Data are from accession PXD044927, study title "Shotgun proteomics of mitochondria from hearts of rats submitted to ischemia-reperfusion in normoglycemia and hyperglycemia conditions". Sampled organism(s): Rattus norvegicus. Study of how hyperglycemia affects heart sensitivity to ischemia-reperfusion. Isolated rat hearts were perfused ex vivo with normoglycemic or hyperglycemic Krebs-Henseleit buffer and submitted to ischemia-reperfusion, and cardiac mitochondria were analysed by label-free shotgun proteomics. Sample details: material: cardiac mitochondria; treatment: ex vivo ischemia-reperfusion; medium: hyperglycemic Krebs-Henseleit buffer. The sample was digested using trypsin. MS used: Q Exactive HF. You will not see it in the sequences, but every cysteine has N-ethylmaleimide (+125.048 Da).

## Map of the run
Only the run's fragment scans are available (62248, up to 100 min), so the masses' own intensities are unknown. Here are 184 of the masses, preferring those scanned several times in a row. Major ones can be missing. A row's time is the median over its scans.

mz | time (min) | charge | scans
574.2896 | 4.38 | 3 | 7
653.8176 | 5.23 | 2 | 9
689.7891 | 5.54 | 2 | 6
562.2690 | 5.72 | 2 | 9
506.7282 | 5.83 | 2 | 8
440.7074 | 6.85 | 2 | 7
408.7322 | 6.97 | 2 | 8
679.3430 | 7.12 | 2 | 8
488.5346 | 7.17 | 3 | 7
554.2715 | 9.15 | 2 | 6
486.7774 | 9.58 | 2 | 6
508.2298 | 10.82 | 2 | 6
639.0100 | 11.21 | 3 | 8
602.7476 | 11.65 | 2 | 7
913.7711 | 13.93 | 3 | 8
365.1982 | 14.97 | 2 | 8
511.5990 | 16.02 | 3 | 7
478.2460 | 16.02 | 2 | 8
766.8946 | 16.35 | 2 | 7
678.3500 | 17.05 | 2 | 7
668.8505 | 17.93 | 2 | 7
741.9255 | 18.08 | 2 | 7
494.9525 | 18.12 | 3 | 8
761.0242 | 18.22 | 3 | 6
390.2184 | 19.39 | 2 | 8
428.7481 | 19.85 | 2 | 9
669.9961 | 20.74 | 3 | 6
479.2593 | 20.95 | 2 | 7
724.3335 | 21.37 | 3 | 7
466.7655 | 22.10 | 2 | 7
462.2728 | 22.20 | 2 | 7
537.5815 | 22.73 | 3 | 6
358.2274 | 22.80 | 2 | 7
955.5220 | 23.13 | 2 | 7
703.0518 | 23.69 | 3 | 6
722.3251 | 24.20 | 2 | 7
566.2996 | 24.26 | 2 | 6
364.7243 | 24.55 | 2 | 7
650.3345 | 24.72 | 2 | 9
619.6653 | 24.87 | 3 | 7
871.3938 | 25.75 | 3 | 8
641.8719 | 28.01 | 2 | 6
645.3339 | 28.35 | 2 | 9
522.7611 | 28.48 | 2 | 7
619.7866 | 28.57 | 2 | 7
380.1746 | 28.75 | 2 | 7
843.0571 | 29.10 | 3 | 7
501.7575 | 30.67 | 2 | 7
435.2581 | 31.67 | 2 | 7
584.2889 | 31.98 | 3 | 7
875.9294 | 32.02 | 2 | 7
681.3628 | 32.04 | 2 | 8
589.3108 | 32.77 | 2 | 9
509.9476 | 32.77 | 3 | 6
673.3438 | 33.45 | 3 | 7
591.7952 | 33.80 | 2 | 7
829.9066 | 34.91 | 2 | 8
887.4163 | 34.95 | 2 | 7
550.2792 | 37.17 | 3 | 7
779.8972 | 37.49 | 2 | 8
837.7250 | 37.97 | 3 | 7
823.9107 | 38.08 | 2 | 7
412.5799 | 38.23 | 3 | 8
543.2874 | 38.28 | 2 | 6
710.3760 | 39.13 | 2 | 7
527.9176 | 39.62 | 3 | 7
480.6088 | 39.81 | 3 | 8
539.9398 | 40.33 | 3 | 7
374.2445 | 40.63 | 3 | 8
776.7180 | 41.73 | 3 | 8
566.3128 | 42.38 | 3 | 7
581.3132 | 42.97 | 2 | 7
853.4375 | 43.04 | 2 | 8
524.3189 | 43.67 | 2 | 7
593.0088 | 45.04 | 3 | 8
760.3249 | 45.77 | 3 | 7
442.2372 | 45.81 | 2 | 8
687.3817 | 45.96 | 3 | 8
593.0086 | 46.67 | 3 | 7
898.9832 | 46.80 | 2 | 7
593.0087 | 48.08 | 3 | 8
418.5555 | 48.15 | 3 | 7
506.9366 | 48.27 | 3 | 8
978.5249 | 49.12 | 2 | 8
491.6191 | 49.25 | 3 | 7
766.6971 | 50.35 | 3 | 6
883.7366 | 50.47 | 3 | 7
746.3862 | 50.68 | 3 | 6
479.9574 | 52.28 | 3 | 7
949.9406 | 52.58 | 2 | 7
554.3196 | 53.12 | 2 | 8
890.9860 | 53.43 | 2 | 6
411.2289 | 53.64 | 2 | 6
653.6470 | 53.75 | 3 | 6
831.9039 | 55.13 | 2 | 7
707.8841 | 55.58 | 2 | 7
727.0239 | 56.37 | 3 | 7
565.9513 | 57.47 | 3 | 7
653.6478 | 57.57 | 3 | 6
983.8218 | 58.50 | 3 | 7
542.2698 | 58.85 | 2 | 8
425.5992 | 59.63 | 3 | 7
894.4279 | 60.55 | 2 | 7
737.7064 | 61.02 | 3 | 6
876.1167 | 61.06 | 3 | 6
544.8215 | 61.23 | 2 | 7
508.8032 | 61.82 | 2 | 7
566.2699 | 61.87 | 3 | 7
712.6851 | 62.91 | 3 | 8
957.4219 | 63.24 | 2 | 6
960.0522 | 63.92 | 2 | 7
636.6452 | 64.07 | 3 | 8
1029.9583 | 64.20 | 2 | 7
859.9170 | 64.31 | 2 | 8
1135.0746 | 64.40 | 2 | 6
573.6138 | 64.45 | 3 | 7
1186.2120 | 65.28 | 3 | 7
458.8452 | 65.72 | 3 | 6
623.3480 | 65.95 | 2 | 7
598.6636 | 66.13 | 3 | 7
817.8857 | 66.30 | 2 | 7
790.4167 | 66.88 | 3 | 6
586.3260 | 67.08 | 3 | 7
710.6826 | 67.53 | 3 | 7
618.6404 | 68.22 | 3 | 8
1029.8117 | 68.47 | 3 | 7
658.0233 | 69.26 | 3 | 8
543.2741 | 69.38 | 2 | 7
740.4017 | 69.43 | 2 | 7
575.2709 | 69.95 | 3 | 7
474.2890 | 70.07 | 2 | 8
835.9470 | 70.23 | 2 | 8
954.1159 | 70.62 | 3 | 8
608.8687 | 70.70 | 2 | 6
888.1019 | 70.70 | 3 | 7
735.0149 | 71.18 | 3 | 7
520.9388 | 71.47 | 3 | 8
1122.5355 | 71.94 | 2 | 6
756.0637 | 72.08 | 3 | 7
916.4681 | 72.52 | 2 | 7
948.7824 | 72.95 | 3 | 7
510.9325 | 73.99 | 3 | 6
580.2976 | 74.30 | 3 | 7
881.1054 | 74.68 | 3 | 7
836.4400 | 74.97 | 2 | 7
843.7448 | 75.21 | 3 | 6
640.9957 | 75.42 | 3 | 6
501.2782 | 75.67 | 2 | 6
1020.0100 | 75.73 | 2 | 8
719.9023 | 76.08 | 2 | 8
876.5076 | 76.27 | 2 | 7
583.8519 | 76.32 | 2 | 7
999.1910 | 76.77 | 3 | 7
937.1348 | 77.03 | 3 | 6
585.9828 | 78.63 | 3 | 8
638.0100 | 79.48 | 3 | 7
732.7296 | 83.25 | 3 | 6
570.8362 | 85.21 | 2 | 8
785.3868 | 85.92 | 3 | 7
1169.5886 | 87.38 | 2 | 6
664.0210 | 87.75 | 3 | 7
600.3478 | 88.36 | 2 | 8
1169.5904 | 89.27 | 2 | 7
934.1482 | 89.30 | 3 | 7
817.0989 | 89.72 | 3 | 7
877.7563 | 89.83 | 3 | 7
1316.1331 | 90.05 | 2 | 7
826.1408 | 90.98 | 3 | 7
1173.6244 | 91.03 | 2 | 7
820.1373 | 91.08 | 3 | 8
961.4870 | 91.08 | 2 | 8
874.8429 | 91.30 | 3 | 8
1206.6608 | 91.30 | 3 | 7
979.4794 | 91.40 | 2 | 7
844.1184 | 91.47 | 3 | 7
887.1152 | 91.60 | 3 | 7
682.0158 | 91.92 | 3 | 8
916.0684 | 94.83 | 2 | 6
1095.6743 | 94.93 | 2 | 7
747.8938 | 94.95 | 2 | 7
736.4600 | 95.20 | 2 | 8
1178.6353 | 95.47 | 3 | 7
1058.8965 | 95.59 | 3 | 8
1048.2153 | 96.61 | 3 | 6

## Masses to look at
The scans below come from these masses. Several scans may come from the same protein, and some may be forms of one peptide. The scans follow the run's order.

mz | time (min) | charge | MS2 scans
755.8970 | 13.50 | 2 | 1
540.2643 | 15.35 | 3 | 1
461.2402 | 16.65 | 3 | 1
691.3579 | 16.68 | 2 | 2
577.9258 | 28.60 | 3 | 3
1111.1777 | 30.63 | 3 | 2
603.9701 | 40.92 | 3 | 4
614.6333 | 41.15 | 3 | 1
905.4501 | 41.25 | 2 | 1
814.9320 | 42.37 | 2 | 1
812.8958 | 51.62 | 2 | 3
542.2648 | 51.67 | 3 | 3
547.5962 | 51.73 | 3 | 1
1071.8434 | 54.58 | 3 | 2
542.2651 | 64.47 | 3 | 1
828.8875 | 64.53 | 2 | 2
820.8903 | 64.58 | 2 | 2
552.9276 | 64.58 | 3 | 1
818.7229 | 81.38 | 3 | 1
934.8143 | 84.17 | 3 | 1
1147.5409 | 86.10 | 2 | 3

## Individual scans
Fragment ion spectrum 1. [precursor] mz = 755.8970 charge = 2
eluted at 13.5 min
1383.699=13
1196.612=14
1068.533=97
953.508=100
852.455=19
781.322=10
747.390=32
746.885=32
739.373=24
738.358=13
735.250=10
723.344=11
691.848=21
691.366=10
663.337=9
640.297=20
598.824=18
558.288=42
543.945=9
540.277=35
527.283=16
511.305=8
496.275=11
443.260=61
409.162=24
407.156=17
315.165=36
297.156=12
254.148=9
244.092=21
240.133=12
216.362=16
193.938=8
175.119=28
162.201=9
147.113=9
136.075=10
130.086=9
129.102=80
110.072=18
What each peak is:
175.119 → y1
640.297 → y5
739.373 → y6
852.455 → y7
953.508 → y8
1068.533 → y9
663.337 → y11^2+
691.848 → y12^2+
315.165 → b3
443.260 → b4
558.288 → b5
297.156 → b3-18
540.277 → b5-18
746.885 → precursor-18^2+
747.390 → precursor-17^2+
136.075 → imm. Y
Peptide matches:
1. KGEKN[+0.9840]TIVTSYNR: very strong, 99%
Source protein: Aconitate hydratase, mitochondrial (Aco2, Q9ER34)

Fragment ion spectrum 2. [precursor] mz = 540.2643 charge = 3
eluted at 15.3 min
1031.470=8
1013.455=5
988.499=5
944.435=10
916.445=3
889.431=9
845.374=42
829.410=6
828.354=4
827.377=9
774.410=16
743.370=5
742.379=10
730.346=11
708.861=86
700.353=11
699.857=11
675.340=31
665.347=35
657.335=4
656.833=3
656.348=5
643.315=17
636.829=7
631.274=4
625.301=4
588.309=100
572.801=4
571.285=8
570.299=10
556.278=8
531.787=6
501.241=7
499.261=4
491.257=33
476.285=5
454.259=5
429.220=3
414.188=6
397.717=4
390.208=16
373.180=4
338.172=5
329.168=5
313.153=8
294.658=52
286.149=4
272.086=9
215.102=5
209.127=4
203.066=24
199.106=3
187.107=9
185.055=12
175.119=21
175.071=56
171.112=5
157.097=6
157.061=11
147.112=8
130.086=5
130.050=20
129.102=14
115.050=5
What each peak is:
175.119 → y1
390.208 → y3
491.257 → y4
588.309 → y5
294.658 → y5^2+
675.340 → y6
338.172 → y6^2+
774.410 → y7
889.431 → y8
988.499 → y9
572.801 → y10^2+
636.829 → y11^2+
665.347 → y12^2+
708.861 → y13^2+
203.066 → b2
631.274 → b6
730.346 → b7
845.374 → b8
944.435 → b9
1031.470 → b10
286.149 → y2-17
373.180 → y3-17
570.299 → y5-18
571.285 → y5-17
657.335 → y6-18
329.168 → y6-18^2+
656.348 → y12-18^2+
656.833 → y12-17^2+
699.857 → y13-18^2+
700.353 → y13-17^2+
743.370 → y14-18^2+
185.055 → b2-18
272.086 → b3-18
828.354 → b8-17
414.188 → b8-18^2+
1013.455 → b10-18
175.071 → a2
916.445 → a9
171.112 → int. PT-28
187.107 → int. VS
199.106 → int. PT
215.102 → int. VD
429.220 → int. SGQR
499.261 → int. QRVD
Peptide matches:
1. DSSGQRVDVSPTSQR: very strong, 99%
Source protein: Aconitate hydratase, mitochondrial (Aco2, Q9ER34)

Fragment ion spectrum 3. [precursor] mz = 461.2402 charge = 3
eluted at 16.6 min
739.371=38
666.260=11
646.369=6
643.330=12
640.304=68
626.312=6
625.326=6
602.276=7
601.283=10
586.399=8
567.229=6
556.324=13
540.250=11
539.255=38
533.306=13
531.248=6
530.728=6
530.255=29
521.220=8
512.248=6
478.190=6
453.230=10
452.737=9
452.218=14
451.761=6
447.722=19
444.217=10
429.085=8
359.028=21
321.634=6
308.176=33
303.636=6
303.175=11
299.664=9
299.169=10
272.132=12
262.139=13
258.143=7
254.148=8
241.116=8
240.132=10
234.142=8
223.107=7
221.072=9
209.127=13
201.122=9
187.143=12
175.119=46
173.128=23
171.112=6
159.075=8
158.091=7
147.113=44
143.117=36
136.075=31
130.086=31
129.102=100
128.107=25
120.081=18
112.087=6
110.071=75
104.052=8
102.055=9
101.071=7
Compared with scan 1, the neutral mass is about 129.08 Da lighter. Recurring here: scan 1's y1, y5 and y6.
What each peak is:
175.119 → y1
539.255 → y4
640.304 → y5
739.371 → y6
530.255 → b5
158.091 → y1-17
272.132 → y2-17
512.248 → b5-18
625.326 → b6-18
626.312 → b6-17
159.075 → a2
102.055 → imm. E
112.087 → imm. R-17
136.075 → imm. Y
Peptide matches:
1. GEKNTIVTSYNR: very strong, 99%
Source protein: Aconitate hydratase, mitochondrial (Aco2, Q9ER34)

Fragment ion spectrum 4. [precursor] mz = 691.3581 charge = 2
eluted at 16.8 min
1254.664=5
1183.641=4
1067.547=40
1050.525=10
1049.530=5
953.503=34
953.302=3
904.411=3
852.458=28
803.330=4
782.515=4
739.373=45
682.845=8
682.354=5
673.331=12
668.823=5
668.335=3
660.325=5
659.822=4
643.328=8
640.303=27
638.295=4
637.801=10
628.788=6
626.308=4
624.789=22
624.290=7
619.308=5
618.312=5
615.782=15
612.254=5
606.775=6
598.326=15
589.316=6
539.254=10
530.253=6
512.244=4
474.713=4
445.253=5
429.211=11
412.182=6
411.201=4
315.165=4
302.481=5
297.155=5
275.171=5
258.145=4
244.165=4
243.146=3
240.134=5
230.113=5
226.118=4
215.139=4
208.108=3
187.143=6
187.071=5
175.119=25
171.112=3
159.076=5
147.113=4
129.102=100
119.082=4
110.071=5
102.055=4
The same neutral mass as scan 3, in a different charge state and at about the same time. Recurring here: that scan's b5, y1, y4, y5 and y6.
What each peak is:
175.119 → y1
539.254 → y4
640.303 → y5
739.373 → y6
852.458 → y7
953.503 → y8
1067.547 → y9
598.326 → y10^2+
187.071 → b2
315.165 → b3
429.211 → b4
530.253 → b5
1049.530 → y9-18
1050.525 → y9-17
589.316 → y10-18^2+
297.155 → b3-18
411.201 → b4-18
412.182 → b4-17
512.244 → b5-18
626.308 → b6-17
159.076 → a2
682.354 → precursor-18^2+
682.845 → precursor-17^2+
187.143 → int. TI-28
215.139 → int. TI
240.134 → int. EK-18
243.146 → int. KN
258.145 → int. EK
102.055 → imm. E
Peptide matches:
1. GEKNTIVTSYNR: very strong, 99%
Source protein: Aconitate hydratase, mitochondrial (Aco2, Q9ER34)

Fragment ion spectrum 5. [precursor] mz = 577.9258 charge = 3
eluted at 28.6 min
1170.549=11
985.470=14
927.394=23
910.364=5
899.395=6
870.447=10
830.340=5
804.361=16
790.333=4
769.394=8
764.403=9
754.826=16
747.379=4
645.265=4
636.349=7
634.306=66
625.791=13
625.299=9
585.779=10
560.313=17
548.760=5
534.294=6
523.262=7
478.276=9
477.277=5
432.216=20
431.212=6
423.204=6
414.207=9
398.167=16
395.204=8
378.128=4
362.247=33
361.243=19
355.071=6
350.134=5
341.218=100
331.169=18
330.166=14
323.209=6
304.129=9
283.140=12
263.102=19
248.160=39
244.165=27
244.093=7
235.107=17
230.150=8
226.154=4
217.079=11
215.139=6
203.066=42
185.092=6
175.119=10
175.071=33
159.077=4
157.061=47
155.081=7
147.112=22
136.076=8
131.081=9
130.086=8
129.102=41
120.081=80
What each peak is:
147.112 → y1
244.165 → y2
341.218 → y3
478.276 → y4
769.394 → y6
870.447 → y7
985.470 → y8
1170.549 → y10
585.779 → y10^2+
634.306 → y11^2+
203.066 → b2
350.134 → b3
129.102 → y1-18
130.086 → y1-17
226.154 → y2-18
323.209 → y3-18
548.760 → y9-17^2+
625.299 → y11-18^2+
625.791 → y11-17^2+
175.071 → a2
155.081 → int. PG
235.107 → int. DF-28
244.093 → int. QD
263.102 → int. DF
283.140 → int. PGQ
378.128 → int. DFD
398.167 → int. DPGQ
120.081 → imm. F
136.076 → imm. Y
Peptide matches:
1. SDFDPGQDTYQHPPK: very strong, 99%
Source protein: Aconitate hydratase, mitochondrial (Aco2, Q9ER34)

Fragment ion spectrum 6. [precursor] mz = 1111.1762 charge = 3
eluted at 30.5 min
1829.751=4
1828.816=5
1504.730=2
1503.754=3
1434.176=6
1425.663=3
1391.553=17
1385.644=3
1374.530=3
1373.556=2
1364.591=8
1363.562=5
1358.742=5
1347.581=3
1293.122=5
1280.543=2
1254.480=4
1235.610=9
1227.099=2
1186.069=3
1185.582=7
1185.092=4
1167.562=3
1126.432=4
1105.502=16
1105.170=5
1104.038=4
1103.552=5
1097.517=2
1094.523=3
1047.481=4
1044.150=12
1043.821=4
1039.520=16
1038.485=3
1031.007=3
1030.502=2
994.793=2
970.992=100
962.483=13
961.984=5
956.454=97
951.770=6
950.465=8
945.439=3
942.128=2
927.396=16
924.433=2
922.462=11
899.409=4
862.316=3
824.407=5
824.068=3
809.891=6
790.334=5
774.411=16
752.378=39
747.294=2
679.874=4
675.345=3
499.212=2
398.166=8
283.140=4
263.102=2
What each peak is:
675.345 → y6
774.411 → y7
1503.754 → y14
752.378 → y14^2+
809.891 → y15^2+
922.462 → y17^2+
970.992 → y18^2+
1039.520 → y19^2+
1103.552 → y20^2+
1185.092 → y21^2+
1235.610 → y22^2+
1293.122 → y23^2+
1385.644 → y25^2+
1434.176 → y26^2+
1043.821 → y28^3+
747.294 → b7
862.316 → b8
1126.432 → b10
1254.480 → b11
1391.553 → b12
961.984 → y18-18^2+
962.483 → y18-17^2+
1030.502 → y19-18^2+
1031.007 → y19-17^2+
1227.099 → y22-17^2+
1425.663 → y26-17^2+
1373.556 → b12-18
1374.530 → b12-17
1363.562 → a12
1105.170 → precursor-18^3+
1105.502 → precursor-17^3+
263.102 → int. DF
283.140 → int. PGQ
398.166 → int. DPGQ
499.212 → int. PGQDT
1044.150 → y28^3+ iso1
Peptide matches:
1. SDFDPGQDTYQHPPKDSSGQRVDVSPTSQR: strong, 90%
Source protein: Aconitate hydratase, mitochondrial (Aco2, Q9ER34)

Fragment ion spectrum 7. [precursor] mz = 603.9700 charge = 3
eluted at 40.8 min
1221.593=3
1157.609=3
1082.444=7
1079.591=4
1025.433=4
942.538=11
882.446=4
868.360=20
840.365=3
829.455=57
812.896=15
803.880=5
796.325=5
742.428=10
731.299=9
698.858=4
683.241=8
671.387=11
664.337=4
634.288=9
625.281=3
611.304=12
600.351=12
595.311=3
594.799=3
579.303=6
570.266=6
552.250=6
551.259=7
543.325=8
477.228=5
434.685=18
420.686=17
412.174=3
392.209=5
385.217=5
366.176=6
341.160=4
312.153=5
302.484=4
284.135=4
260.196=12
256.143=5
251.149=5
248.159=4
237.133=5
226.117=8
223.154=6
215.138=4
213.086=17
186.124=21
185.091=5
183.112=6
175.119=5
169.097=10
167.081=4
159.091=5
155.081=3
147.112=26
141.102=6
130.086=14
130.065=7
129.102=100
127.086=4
What each peak is:
147.112 → y1
260.196 → y2
543.325 → y4
600.351 → y5
671.387 → y6
742.428 → y7
829.455 → y8
942.538 → y9
1079.591 → y10
698.858 → y13^2+
812.896 → y14^2+
186.124 → b2
731.299 → b6
868.360 → b7
434.685 → b7^2+
570.266 → b10^2+
634.288 → b12^2+
129.102 → y1-18
130.086 → y1-17
803.880 → y14-18^2+
169.097 → b2-17
625.281 → b12-18^2+
840.365 → a7
127.086 → int. GP-28
155.081 → int. GP
223.154 → int. HI-28
226.117 → int. AGP
251.149 → int. HI
341.160 → int. GPW
366.176 → int. DHI
159.091 → imm. W
Peptide matches:
1. GKCTTDHISAAGPWLK: very strong, 99%
Source protein: Aconitate hydratase, mitochondrial (Aco2, Q9ER34)

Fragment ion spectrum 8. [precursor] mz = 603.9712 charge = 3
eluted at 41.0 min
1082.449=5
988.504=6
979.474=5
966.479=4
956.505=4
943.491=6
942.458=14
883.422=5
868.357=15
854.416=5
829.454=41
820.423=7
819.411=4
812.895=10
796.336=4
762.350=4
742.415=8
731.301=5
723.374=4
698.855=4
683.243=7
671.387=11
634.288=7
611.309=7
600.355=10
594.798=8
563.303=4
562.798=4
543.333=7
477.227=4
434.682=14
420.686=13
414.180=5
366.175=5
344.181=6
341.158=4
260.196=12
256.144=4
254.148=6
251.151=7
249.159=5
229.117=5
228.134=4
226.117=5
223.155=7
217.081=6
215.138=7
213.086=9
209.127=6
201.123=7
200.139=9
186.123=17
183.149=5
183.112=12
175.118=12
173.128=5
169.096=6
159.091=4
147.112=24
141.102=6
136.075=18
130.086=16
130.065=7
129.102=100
Same precursor as scan 7 and at about the same time. The peaks in common include scan 7's y2, y4, y5, y6, y7, y8, y13^2+ and y14^2+.
What each peak is:
147.112 → y1
260.196 → y2
543.333 → y4
600.355 → y5
671.387 → y6
742.415 → y7
829.454 → y8
698.855 → y13^2+
812.895 → y14^2+
186.123 → b2
414.180 → b3
731.301 → b6
868.357 → b7
434.682 → b7^2+
634.288 → b12^2+
129.102 → y1-18
130.086 → y1-17
169.096 → b2-17
226.117 → int. AGP
341.158 → int. GPW
366.175 → int. DHI
159.091 → imm. W
Peptide matches:
1. GKCTTDHISAAGPWLK: very strong, 99%
Source protein: Aconitate hydratase, mitochondrial (Aco2, Q9ER34)

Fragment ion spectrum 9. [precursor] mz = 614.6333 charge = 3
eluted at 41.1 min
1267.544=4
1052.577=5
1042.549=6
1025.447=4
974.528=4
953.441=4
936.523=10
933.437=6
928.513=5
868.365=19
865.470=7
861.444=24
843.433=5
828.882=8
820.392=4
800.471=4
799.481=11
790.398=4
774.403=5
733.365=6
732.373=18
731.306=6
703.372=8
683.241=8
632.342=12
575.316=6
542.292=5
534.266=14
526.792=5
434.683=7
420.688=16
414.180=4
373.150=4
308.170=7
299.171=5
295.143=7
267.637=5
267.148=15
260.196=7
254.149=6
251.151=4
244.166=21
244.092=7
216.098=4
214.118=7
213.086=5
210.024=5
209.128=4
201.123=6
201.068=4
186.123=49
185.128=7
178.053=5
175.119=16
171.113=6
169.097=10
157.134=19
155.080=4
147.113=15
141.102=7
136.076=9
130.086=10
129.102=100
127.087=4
Relative to scan 8, this peptide measures about 31.99 Da heavier. Recurring here: scan 8's b2, b3, b6, b7, b7^2+, y1 and y2. Shifted by that mass: scan 8's y4 to 575.316, y5 to 632.342, y6 to 703.372, y7 to 774.403, y8 to 861.444.
What each peak is:
147.113 → y1
260.196 → y2
575.316 → y4
632.342 → y5
703.372 → y6
774.403 → y7
861.444 → y8
974.528 → y9
828.882 → y14^2+
186.123 → b2
414.180 → b3
731.306 → b6
868.365 → b7
434.683 → b7^2+
129.102 → y1-18
130.086 → y1-17
843.433 → y8-18
169.097 → b2-17
373.150 → int. GPW[+31.9898]
Peptide matches:
1. GKCTTDHISAAGPW[+31.9898]LK: strong, 90%
Source protein: Aconitate hydratase, mitochondrial (Aco2, Q9ER34)

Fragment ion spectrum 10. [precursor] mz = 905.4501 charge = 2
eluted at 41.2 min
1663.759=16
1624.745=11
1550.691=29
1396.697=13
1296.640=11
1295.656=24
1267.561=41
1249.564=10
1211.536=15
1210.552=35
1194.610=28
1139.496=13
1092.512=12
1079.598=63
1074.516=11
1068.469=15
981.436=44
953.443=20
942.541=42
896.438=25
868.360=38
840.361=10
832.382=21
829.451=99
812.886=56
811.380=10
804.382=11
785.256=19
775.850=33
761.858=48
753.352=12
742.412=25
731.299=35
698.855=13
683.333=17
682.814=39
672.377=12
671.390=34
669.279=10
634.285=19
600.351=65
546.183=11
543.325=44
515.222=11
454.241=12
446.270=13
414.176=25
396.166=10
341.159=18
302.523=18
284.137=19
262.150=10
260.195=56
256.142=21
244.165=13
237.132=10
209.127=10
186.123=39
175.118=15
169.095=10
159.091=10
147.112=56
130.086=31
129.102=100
The same neutral mass as scan 7, in a different charge state and at about the same time. Shared peaks include that scan's y5, y6, y7, y8, y9, y10, y13^2+ and y14^2+.
What each peak is:
147.112 → y1
260.195 → y2
446.270 → y3
543.325 → y4
600.351 → y5
671.390 → y6
742.412 → y7
829.451 → y8
942.541 → y9
1079.598 → y10
1194.610 → y11
1295.656 → y12
1396.697 → y13
698.855 → y13^2+
1624.745 → y14
812.886 → y14^2+
186.123 → b2
414.176 → b3
515.222 → b4
731.299 → b6
868.360 → b7
981.436 → b8
1068.469 → b9
1139.496 → b10
1210.552 → b11
1267.561 → b12
634.285 → b12^2+
682.814 → b13^2+
1550.691 → b14
775.850 → b14^2+
1663.759 → b15
832.382 → b15^2+
129.102 → y1-18
130.086 → y1-17
804.382 → y14-17^2+
169.095 → b2-17
396.166 → b3-18
1249.564 → b12-18
840.361 → a7
953.443 → a8
896.438 → precursor-18^2+
256.142 → int. PW-28
284.137 → int. PW
341.159 → int. GPW
454.241 → int. GPWL
546.183 → int. CTTD
159.091 → imm. W
Peptide matches:
1. GKCTTDHISAAGPWLK: very strong, 99%
Source protein: Aconitate hydratase, mitochondrial (Aco2, Q9ER34)

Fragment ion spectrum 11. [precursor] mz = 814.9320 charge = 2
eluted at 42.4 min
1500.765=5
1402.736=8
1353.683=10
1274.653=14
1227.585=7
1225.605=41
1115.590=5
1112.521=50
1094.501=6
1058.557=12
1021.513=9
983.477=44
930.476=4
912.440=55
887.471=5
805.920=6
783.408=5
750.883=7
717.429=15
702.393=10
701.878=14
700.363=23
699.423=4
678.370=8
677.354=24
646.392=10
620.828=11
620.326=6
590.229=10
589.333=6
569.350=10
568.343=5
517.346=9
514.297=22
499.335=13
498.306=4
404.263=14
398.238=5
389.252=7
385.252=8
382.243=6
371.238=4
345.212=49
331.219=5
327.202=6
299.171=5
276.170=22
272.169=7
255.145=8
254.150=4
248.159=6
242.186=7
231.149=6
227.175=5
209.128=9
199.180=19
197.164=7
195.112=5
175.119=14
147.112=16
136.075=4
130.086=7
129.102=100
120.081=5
What each peak is:
175.119 → y1
272.169 → y2
385.252 → y3
514.297 → y4
700.363 → y6
912.440 → y8
983.477 → y9
1112.521 → y10
1225.605 → y11
1353.683 → y12
677.354 → y12^2+
1500.765 → y13
750.883 → y13^2+
276.170 → b2
404.263 → b3
517.346 → b4
646.392 → b5
717.429 → b6
255.145 → y2-17
1094.501 → y10-18
499.335 → b4-18
699.423 → b6-18
1227.585 → b11-17
805.920 → precursor-18^2+
242.186 → int. KL
389.252 → int. FKL
120.081 → imm. F
Peptide matches:
1. KFKLEAPDADELPR: very strong, 99%
Source protein: Aconitate hydratase, mitochondrial (Aco2, Q9ER34)

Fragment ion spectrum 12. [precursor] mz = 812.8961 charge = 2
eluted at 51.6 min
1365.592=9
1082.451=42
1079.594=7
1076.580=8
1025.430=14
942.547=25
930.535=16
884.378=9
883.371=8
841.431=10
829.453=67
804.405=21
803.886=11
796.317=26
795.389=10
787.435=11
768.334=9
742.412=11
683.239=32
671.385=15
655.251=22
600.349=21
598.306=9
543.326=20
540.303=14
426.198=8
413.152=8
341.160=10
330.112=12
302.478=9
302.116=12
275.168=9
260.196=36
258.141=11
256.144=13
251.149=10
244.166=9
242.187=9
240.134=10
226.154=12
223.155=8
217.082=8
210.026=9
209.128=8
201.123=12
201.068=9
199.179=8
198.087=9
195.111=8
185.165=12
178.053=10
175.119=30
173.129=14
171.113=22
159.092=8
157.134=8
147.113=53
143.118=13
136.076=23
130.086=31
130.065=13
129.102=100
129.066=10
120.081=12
Relative to scan 10, the neutral mass is about 185.11 Da lighter. Recurring here: that scan's y2, y4, y5, y6, y7, y8, y9 and y10. Moved by the same mass: that scan's b4 to 330.112 (b2 here), b7 to 683.239 (b5 here), b8 to 796.317 (b6 here), b9 to 883.371 (b7 here), b11 to 1025.430 (b9 here).
What each peak is:
147.113 → y1
260.196 → y2
543.326 → y4
600.349 → y5
671.385 → y6
742.412 → y7
829.453 → y8
942.547 → y9
1079.594 → y10
540.303 → y10^2+
330.112 → b2
683.239 → b5
796.317 → b6
883.371 → b7
1025.430 → b9
1082.451 → b10
1365.592 → b12
129.102 → y1-18
130.086 → y1-17
242.187 → y2-18
413.152 → b3-18
201.068 → a1
302.116 → a2
655.251 → a5
768.334 → a6
803.886 → precursor-18^2+
129.066 → int. AG
173.129 → int. IS-28
201.123 → int. IS
217.082 → int. TD
223.155 → int. HI-28
251.149 → int. HI
341.160 → int. GPW
159.092 → imm. W
Peptide matches:
1. CTTDHISAAGPWLK: very strong, 99%
Source protein: Aconitate hydratase, mitochondrial (Aco2, Q9ER34)

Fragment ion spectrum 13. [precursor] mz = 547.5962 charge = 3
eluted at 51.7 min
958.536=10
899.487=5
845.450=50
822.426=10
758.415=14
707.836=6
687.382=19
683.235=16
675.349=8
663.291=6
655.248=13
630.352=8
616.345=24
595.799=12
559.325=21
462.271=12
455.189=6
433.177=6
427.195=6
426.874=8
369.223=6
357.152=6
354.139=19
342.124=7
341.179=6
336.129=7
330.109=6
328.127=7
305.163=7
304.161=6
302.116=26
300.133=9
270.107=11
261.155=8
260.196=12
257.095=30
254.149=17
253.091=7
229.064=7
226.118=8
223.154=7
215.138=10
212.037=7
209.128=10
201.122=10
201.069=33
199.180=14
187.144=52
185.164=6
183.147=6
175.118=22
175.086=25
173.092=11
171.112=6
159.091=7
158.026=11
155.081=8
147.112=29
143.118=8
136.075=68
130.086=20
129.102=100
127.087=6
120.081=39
Compared with scan 12, the neutral mass is about 15.99 Da heavier. Recurring here: that scan's b2, y1 and y2. Shifted by that mass: scan 12's y4 to 559.325, y5 to 616.345, y6 to 687.382, y7 to 758.415, y8 to 845.450.
What each peak is:
147.112 → y1
260.196 → y2
462.271 → y3
559.325 → y4
616.345 → y5
687.382 → y6
758.415 → y7
845.450 → y8
958.536 → y9
330.109 → b2
342.124 → b5^2+
129.102 → y1-18
130.086 → y1-17
433.177 → b7-18^2+
201.069 → a1
302.116 → a2
226.118 → int. AGP
336.129 → int. TDH-18
354.139 → int. TDH
455.189 → int. TTDH
159.091 → imm. W
Peptide matches:
1. CTTDHISAAGPW[+15.9949]LK: moderate, 75%
Source protein: Aconitate hydratase, mitochondrial (Aco2, Q9ER34), if the peptide is right

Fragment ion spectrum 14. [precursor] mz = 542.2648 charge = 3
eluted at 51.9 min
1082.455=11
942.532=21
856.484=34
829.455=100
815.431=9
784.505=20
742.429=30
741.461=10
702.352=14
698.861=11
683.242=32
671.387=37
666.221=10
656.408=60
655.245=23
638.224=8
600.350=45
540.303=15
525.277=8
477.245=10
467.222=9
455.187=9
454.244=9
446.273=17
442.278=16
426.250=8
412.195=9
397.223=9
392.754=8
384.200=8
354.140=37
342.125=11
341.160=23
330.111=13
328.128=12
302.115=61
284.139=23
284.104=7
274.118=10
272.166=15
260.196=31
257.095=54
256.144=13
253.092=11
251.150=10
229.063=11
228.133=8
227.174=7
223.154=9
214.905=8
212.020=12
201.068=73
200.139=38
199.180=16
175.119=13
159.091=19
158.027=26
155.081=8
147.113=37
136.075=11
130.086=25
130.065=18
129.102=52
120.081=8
Same neutral mass as scan 12, at another charge and at about the same time. Recurring here: that scan's y1, y2, y5, y6, y7, y8, y9 and y10^2+.
What each peak is:
147.113 → y1
260.196 → y2
446.273 → y3
272.166 → y4^2+
600.350 → y5
671.387 → y6
742.429 → y7
829.455 → y8
942.532 → y9
540.303 → y10^2+
698.861 → y13^2+
330.111 → b2
683.242 → b5
342.125 → b5^2+
1082.455 → b10
129.102 → y1-18
130.086 → y1-17
201.068 → a1
302.115 → a2
655.245 → a5
155.081 → int. GP
223.154 → int. HI-28
251.150 → int. HI
253.092 → int. DH
256.144 → int. PW-28
284.139 → int. PW
341.160 → int. GPW
354.140 → int. TDH
397.223 → int. PWL
412.195 → int. AGPW
454.244 → int. GPWL
455.187 → int. TTDH
467.222 → int. TDHI
159.091 → imm. W
Peptide matches:
1. CTTDHISAAGPWLK: very strong, 99%
Source protein: Aconitate hydratase, mitochondrial (Aco2, Q9ER34)

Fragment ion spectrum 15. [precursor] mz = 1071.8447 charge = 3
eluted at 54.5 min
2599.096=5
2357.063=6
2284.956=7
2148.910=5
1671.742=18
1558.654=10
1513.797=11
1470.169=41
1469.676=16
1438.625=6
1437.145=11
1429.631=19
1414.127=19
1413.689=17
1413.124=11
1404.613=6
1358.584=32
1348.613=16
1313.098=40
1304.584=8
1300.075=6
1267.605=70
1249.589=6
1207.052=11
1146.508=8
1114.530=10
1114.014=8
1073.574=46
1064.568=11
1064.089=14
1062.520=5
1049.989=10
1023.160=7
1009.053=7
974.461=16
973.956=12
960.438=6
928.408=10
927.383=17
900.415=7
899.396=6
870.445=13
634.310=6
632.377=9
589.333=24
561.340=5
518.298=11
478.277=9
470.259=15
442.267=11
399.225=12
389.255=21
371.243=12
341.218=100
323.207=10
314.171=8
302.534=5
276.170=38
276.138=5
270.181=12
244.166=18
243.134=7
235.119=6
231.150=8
Compared with scan 5, the neutral mass is about 1481.76 Da heavier. The peaks in common include scan 5's y2, y3, y4, y7 and y11^2+.
What each peak is:
244.166 → y2
341.218 → y3
478.277 → y4
870.445 → y7
1267.605 → y11
634.310 → y11^2+
1114.014 → y19^2+
1207.052 → y21^2+
1313.098 → y23^2+
1348.613 → y24^2+
1413.124 → y25^2+
1469.676 → y26^2+
276.170 → b2
389.255 → b3
518.298 → b4
589.333 → b5
973.956 → b17^2+
1304.584 → b23^2+
1437.145 → b25^2+
323.207 → y3-18
1249.589 → y11-18
1404.613 → y25-17^2+
371.243 → b3-18
561.340 → a5
235.119 → int. HP
243.134 → int. LE
314.171 → int. LEA
442.267 → int. KLEA
974.461 → b17^2+ iso1
1470.169 → y26^2+ iso1
Peptide matches:
1. FKLEAPDADELPRSDFDPGQDTYQHPPK: strong, 90%
Source protein: Aconitate hydratase, mitochondrial (Aco2, Q9ER34)

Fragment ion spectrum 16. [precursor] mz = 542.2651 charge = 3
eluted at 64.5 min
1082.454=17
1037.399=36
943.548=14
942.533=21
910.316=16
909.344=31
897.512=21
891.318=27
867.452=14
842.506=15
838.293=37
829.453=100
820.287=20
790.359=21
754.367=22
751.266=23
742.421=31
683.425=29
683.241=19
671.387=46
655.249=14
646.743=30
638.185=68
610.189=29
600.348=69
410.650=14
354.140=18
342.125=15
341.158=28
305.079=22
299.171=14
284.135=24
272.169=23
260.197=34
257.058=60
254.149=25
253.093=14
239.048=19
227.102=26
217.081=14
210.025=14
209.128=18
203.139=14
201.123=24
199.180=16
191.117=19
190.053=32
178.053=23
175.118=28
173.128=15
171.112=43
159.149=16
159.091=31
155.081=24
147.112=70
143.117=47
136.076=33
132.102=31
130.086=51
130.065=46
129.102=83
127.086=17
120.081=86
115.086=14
The same precursor as scan 14, but 13 min later. Shared peaks include that scan's y1, y2, y4^2+, y5, y6, y7, y8 and y9.
What each peak is:
147.112 → y1
260.197 → y2
272.169 → y4^2+
600.348 → y5
671.387 → y6
742.421 → y7
829.453 → y8
942.533 → y9
683.241 → b5
342.125 → b5^2+
1082.454 → b10
129.102 → y1-18
130.086 → y1-17
655.249 → a5
341.158 → int. GPW
354.140 → int. TDH
159.091 → imm. W
Peptide matches:
1. CTTDHISAAGPWLK: very strong, 99%
Source protein: Aconitate hydratase, mitochondrial (Aco2, Q9ER34)

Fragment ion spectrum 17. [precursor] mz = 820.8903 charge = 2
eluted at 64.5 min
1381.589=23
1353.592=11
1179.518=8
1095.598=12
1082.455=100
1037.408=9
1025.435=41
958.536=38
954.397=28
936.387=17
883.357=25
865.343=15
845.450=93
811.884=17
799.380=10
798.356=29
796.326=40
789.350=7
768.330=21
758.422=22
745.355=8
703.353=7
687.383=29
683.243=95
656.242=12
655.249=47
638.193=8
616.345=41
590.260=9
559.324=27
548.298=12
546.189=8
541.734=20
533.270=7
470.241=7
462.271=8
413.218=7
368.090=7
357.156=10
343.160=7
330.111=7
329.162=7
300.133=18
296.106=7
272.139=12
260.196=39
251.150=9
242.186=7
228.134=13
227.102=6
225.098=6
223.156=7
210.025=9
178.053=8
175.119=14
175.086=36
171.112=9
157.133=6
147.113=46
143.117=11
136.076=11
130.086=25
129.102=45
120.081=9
Compared with scan 12, this peptide measures about 15.99 Da heavier. Shared peaks include that scan's b2, b5, b6, b7, b9, b10, y1 and y2. Shifted by that mass: scan 12's b12 to 1381.589, y4 to 559.324, y5 to 616.345, y6 to 687.383, y8 to 845.450.
What each peak is:
147.113 → y1
260.196 → y2
462.271 → y3
559.324 → y4
616.345 → y5
687.383 → y6
758.422 → y7
845.450 → y8
958.536 → y9
1095.598 → y10
548.298 → y10^2+
330.111 → b2
546.189 → b4
683.243 → b5
796.326 → b6
883.357 → b7
954.397 → b8
1025.435 → b9
1082.455 → b10
541.734 → b10^2+
1179.518 → b11
590.260 → b11^2+
1381.589 → b12
129.102 → y1-18
130.086 → y1-17
242.186 → y2-18
865.343 → b7-18
936.387 → b8-18
655.249 → a5
768.330 → a6
1353.592 → a12
811.884 → precursor-18^2+
223.156 → int. HI-28
251.150 → int. HI
272.139 → int. PW[+15.9949]-28
300.133 → int. PW[+15.9949]
357.156 → int. GPW[+15.9949]
413.218 → int. PW[+15.9949]L
470.241 → int. GPW[+15.9949]L
Peptide matches:
1. CTTDHISAAGPW[+15.9949]LK: strong, 90%
Source protein: Aconitate hydratase, mitochondrial (Aco2, Q9ER34)

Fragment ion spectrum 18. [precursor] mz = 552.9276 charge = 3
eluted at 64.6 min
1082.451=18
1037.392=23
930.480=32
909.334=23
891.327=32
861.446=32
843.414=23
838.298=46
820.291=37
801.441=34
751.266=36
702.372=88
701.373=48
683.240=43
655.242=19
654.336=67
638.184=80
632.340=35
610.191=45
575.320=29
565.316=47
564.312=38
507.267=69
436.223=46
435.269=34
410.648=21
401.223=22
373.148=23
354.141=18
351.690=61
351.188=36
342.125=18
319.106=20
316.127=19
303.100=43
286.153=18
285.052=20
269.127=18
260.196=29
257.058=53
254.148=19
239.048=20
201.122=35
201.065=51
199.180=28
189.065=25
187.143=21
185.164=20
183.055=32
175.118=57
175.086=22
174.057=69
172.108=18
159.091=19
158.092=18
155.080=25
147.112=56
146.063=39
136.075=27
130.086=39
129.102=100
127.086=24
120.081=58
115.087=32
What each peak is:
147.112 → y1
260.196 → y2
575.320 → y4
632.340 → y5
861.446 → y8
683.240 → b5
342.125 → b5^2+
1082.451 → b10
129.102 → y1-18
130.086 → y1-17
201.065 → a1
159.091 → imm. W
Peptide matches:
1. CTTDHISAAGPW[+31.9898]LK: weak, 40%
Source protein: Aconitate hydratase, mitochondrial (Aco2, Q9ER34), if the peptide is right

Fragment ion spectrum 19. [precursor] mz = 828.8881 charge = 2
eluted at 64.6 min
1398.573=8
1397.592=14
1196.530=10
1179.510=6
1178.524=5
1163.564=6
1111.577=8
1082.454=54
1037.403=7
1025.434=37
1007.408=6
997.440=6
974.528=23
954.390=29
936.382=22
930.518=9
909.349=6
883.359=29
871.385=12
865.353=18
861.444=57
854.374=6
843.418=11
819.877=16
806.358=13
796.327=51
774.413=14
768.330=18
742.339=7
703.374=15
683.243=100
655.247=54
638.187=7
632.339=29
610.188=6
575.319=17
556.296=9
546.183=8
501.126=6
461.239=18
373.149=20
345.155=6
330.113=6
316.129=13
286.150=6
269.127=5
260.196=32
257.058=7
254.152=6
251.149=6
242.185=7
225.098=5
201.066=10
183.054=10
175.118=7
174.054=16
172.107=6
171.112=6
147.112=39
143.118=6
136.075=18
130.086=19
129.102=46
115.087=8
Compared with scan 12, this peptide measures about 31.98 Da heavier. Shared peaks include scan 12's b2, b5, b6, b7, b9, b10, y1 and y2. Moved by the same mass: that scan's y4 to 575.319, y5 to 632.339, y6 to 703.374, y7 to 774.413, y8 to 861.444.
What each peak is:
147.112 → y1
260.196 → y2
575.319 → y4
632.339 → y5
703.374 → y6
774.413 → y7
861.444 → y8
974.528 → y9
1111.577 → y10
556.296 → y10^2+
330.113 → b2
546.183 → b4
683.243 → b5
796.327 → b6
883.359 → b7
954.390 → b8
1025.434 → b9
1082.454 → b10
1179.510 → b11
129.102 → y1-18
130.086 → y1-17
242.185 → y2-18
461.239 → y3-17
865.353 → b7-18
936.382 → b8-18
201.066 → a1
655.247 → a5
768.330 → a6
997.440 → a9
819.877 → precursor-18^2+
251.149 → int. HI
316.129 → int. PW[+31.9898]
373.149 → int. GPW[+31.9898]
Peptide matches:
1. CTTDHISAAGPW[+31.9898]LK: strong, 90%
Source protein: Aconitate hydratase, mitochondrial (Aco2, Q9ER34)

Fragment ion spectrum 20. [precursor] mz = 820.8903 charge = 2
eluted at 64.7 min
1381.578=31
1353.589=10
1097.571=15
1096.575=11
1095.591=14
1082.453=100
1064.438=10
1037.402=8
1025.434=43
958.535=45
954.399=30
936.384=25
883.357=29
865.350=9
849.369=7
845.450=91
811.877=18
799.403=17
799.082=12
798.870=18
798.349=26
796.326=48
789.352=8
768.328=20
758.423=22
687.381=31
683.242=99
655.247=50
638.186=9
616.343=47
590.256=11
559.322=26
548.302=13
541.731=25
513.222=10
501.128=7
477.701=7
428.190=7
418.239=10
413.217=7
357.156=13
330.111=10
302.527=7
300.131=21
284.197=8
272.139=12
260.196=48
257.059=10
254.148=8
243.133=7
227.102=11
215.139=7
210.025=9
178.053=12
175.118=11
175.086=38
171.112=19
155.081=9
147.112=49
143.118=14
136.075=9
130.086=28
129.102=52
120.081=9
The same precursor as scan 17 and at about the same time. Shared peaks include that scan's y4, y5, y6, y7, y8, y9, y10 and y10^2+.
What each peak is:
147.112 → y1
260.196 → y2
559.322 → y4
616.343 → y5
687.381 → y6
758.423 → y7
845.450 → y8
958.535 → y9
1095.591 → y10
548.302 → y10^2+
330.111 → b2
683.242 → b5
796.326 → b6
883.357 → b7
954.399 → b8
477.701 → b8^2+
1025.434 → b9
513.222 → b9^2+
1082.453 → b10
541.731 → b10^2+
590.256 → b11^2+
1381.578 → b12
129.102 → y1-18
130.086 → y1-17
865.350 → b7-18
936.384 → b8-18
1064.438 → b10-18
655.247 → a5
768.328 → a6
1353.589 → a12
811.877 → precursor-18^2+
155.081 → int. GP
272.139 → int. PW[+15.9949]-28
300.131 → int. PW[+15.9949]
357.156 → int. GPW[+15.9949]
413.217 → int. PW[+15.9949]L
428.190 → int. AGPW[+15.9949]
Peptide matches:
1. CTTDHISAAGPW[+15.9949]LK: moderate, 75%
Source protein: Aconitate hydratase, mitochondrial (Aco2, Q9ER34), if the peptide is right

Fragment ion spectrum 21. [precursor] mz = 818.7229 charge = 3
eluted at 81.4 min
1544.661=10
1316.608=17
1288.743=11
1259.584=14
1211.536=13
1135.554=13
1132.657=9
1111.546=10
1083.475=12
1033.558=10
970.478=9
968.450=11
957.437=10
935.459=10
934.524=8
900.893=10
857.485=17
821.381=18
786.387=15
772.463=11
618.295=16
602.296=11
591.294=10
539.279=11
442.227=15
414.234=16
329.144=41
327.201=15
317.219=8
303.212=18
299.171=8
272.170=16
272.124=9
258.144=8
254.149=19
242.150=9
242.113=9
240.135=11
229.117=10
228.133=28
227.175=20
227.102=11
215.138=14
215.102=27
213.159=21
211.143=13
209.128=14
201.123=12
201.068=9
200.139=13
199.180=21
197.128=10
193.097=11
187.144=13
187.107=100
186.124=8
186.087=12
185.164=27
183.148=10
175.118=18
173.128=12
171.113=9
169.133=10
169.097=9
What each peak is:
303.212 → y2
821.381 → y6
1259.584 → y9
1316.608 → y10
1544.661 → y11
900.893 → y14^2+
957.437 → y15^2+
215.102 → b2
272.124 → b3
329.144 → b4
442.227 → b5
618.295 → y4-18
187.107 → a2
414.234 → a5
228.133 → int. GGI
299.171 → int. LAN
327.201 → int. VGGI
Peptide matches:
1. DVGGIVLANACGPCIGQW[+31.9898]DRK: strong, 85%
Source protein: Aconitate hydratase, mitochondrial (Aco2, Q9ER34)

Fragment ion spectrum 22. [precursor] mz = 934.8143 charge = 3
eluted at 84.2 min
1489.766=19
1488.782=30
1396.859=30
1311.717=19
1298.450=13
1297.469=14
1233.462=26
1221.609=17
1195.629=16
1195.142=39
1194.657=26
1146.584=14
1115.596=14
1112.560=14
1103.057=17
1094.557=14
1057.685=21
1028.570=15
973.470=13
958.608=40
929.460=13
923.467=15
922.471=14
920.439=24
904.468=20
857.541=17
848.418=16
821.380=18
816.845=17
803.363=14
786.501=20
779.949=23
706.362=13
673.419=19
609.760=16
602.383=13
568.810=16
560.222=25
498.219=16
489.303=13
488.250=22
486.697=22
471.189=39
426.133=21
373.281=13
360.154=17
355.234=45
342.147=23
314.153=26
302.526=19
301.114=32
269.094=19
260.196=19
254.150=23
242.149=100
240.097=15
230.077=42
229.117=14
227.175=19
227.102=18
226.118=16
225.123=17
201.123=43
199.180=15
What each peak is:
260.196 → y2
489.303 → y5
602.383 → y6
673.419 → y7
786.501 → y8
857.541 → y9
958.608 → y10
1396.859 → y14
1194.657 → y23^2+
230.077 → b2
301.114 → b3
486.697 → b9^2+
560.222 → b10^2+
609.760 → b11^2+
816.845 → b15^2+
1221.609 → b24^2+
201.123 → y4-17^2+
242.149 → int. IAG
Peptide matches:
1. NDANPETHAFVTSPEIVTALAIAGTLK with a sodium ion in place of a proton (+21.982 Da) (unlocalised): strong, 90%
Source protein: Aconitate hydratase, mitochondrial (Aco2, Q9ER34)

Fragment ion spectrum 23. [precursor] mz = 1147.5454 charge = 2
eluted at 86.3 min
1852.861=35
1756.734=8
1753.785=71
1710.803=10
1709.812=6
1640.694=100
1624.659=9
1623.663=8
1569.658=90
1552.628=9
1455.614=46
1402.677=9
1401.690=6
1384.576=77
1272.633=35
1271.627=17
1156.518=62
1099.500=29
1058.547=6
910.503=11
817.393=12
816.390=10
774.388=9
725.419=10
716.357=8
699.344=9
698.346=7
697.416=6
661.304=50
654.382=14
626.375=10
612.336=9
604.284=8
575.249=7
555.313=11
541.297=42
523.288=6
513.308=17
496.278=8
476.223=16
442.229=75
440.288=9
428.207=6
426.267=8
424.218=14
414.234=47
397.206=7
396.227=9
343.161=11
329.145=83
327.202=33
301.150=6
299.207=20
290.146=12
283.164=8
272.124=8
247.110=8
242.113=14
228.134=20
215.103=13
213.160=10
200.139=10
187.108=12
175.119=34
Compared with scan 21, the neutral mass is about 160.07 Da lighter. Shared peaks include that scan's b2, b3, b4 and b5. Moved by the same mass: scan 21's y6 to 661.304 (y5 here), y9 to 1099.500 (y8 here), y10 to 1156.518 (y9 here), y11 to 1384.576 (y10 here).
What each peak is:
175.119 → y1
290.146 → y2
476.223 → y3
604.284 → y4
661.304 → y5
774.388 → y6
1099.500 → y8
1156.518 → y9
1384.576 → y10
1455.614 → y11
1569.658 → y12
1640.694 → y13
1753.785 → y14
1852.861 → y15
215.103 → b2
272.124 → b3
329.145 → b4
442.229 → b5
541.297 → b6
654.382 → b7
725.419 → b8
910.503 → b10
1552.628 → y12-17
1623.663 → y13-17
424.218 → b5-18
523.288 → b6-18
187.108 → a2
301.150 → a4
414.234 → a5
213.160 → int. IV
228.134 → int. GGI
327.202 → int. VGGI
1624.659 → y13-17 iso1
Peptide matches:
1. DVGGIVLANACGPCIGQWDR: strong, 90%
Source protein: Aconitate hydratase, mitochondrial (Aco2, Q9ER34)

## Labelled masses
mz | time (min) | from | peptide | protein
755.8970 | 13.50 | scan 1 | KGEKN[+0.9840]TIVTSYNR | Aco2
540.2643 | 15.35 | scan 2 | DSSGQRVDVSPTSQR | Aco2
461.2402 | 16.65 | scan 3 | GEKNTIVTSYNR | Aco2
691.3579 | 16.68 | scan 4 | GEKNTIVTSYNR | Aco2
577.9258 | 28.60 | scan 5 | SDFDPGQDTYQHPPK | Aco2
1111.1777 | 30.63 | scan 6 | SDFDPGQDTYQHPPKDSSGQRVDVSPTSQR | Aco2
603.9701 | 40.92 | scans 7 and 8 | GKCTTDHISAAGPWLK | Aco2
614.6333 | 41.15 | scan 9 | GKCTTDHISAAGPW[+31.9898]LK | Aco2
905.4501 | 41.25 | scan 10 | GKCTTDHISAAGPWLK | Aco2
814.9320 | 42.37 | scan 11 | KFKLEAPDADELPR | Aco2
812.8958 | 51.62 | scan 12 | CTTDHISAAGPWLK | Aco2
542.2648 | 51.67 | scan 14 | CTTDHISAAGPWLK | Aco2
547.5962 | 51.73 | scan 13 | CTTDHISAAGPW[+15.9949]LK (uncertain) | Aco2, if the peptide is right
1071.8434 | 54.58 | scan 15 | FKLEAPDADELPRSDFDPGQDTYQHPPK | Aco2
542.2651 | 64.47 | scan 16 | CTTDHISAAGPWLK | Aco2
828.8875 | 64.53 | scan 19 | CTTDHISAAGPW[+31.9898]LK | Aco2
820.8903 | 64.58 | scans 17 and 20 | CTTDHISAAGPW[+15.9949]LK | Aco2
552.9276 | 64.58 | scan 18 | CTTDHISAAGPW[+31.9898]LK (only a guess) | Aco2, if the peptide is right
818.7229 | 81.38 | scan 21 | DVGGIVLANACGPCIGQW[+31.9898]DRK | Aco2
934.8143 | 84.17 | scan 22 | NDANPETHAFVTSPEIVTALAIAGTLK + a sodium ion in place of a proton (+21.982 Da) (site open) | Aco2
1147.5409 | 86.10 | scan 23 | DVGGIVLANACGPCIGQWDR | Aco2

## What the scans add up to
- Scans 1, 2, 3, 4, 5, 6, 7, 8, 9, 10, 11, 12, 14, 15, 16, 17, 19, 21, 22 and 23: 12 peptides of Aconitate hydratase, mitochondrial (Aco2, Q9ER34). These scans cover residues 438-458, 462-474, 480-506, 521-564 and 590-605 of its 780 residues. Scans 13, 18 and 20 may belong here too.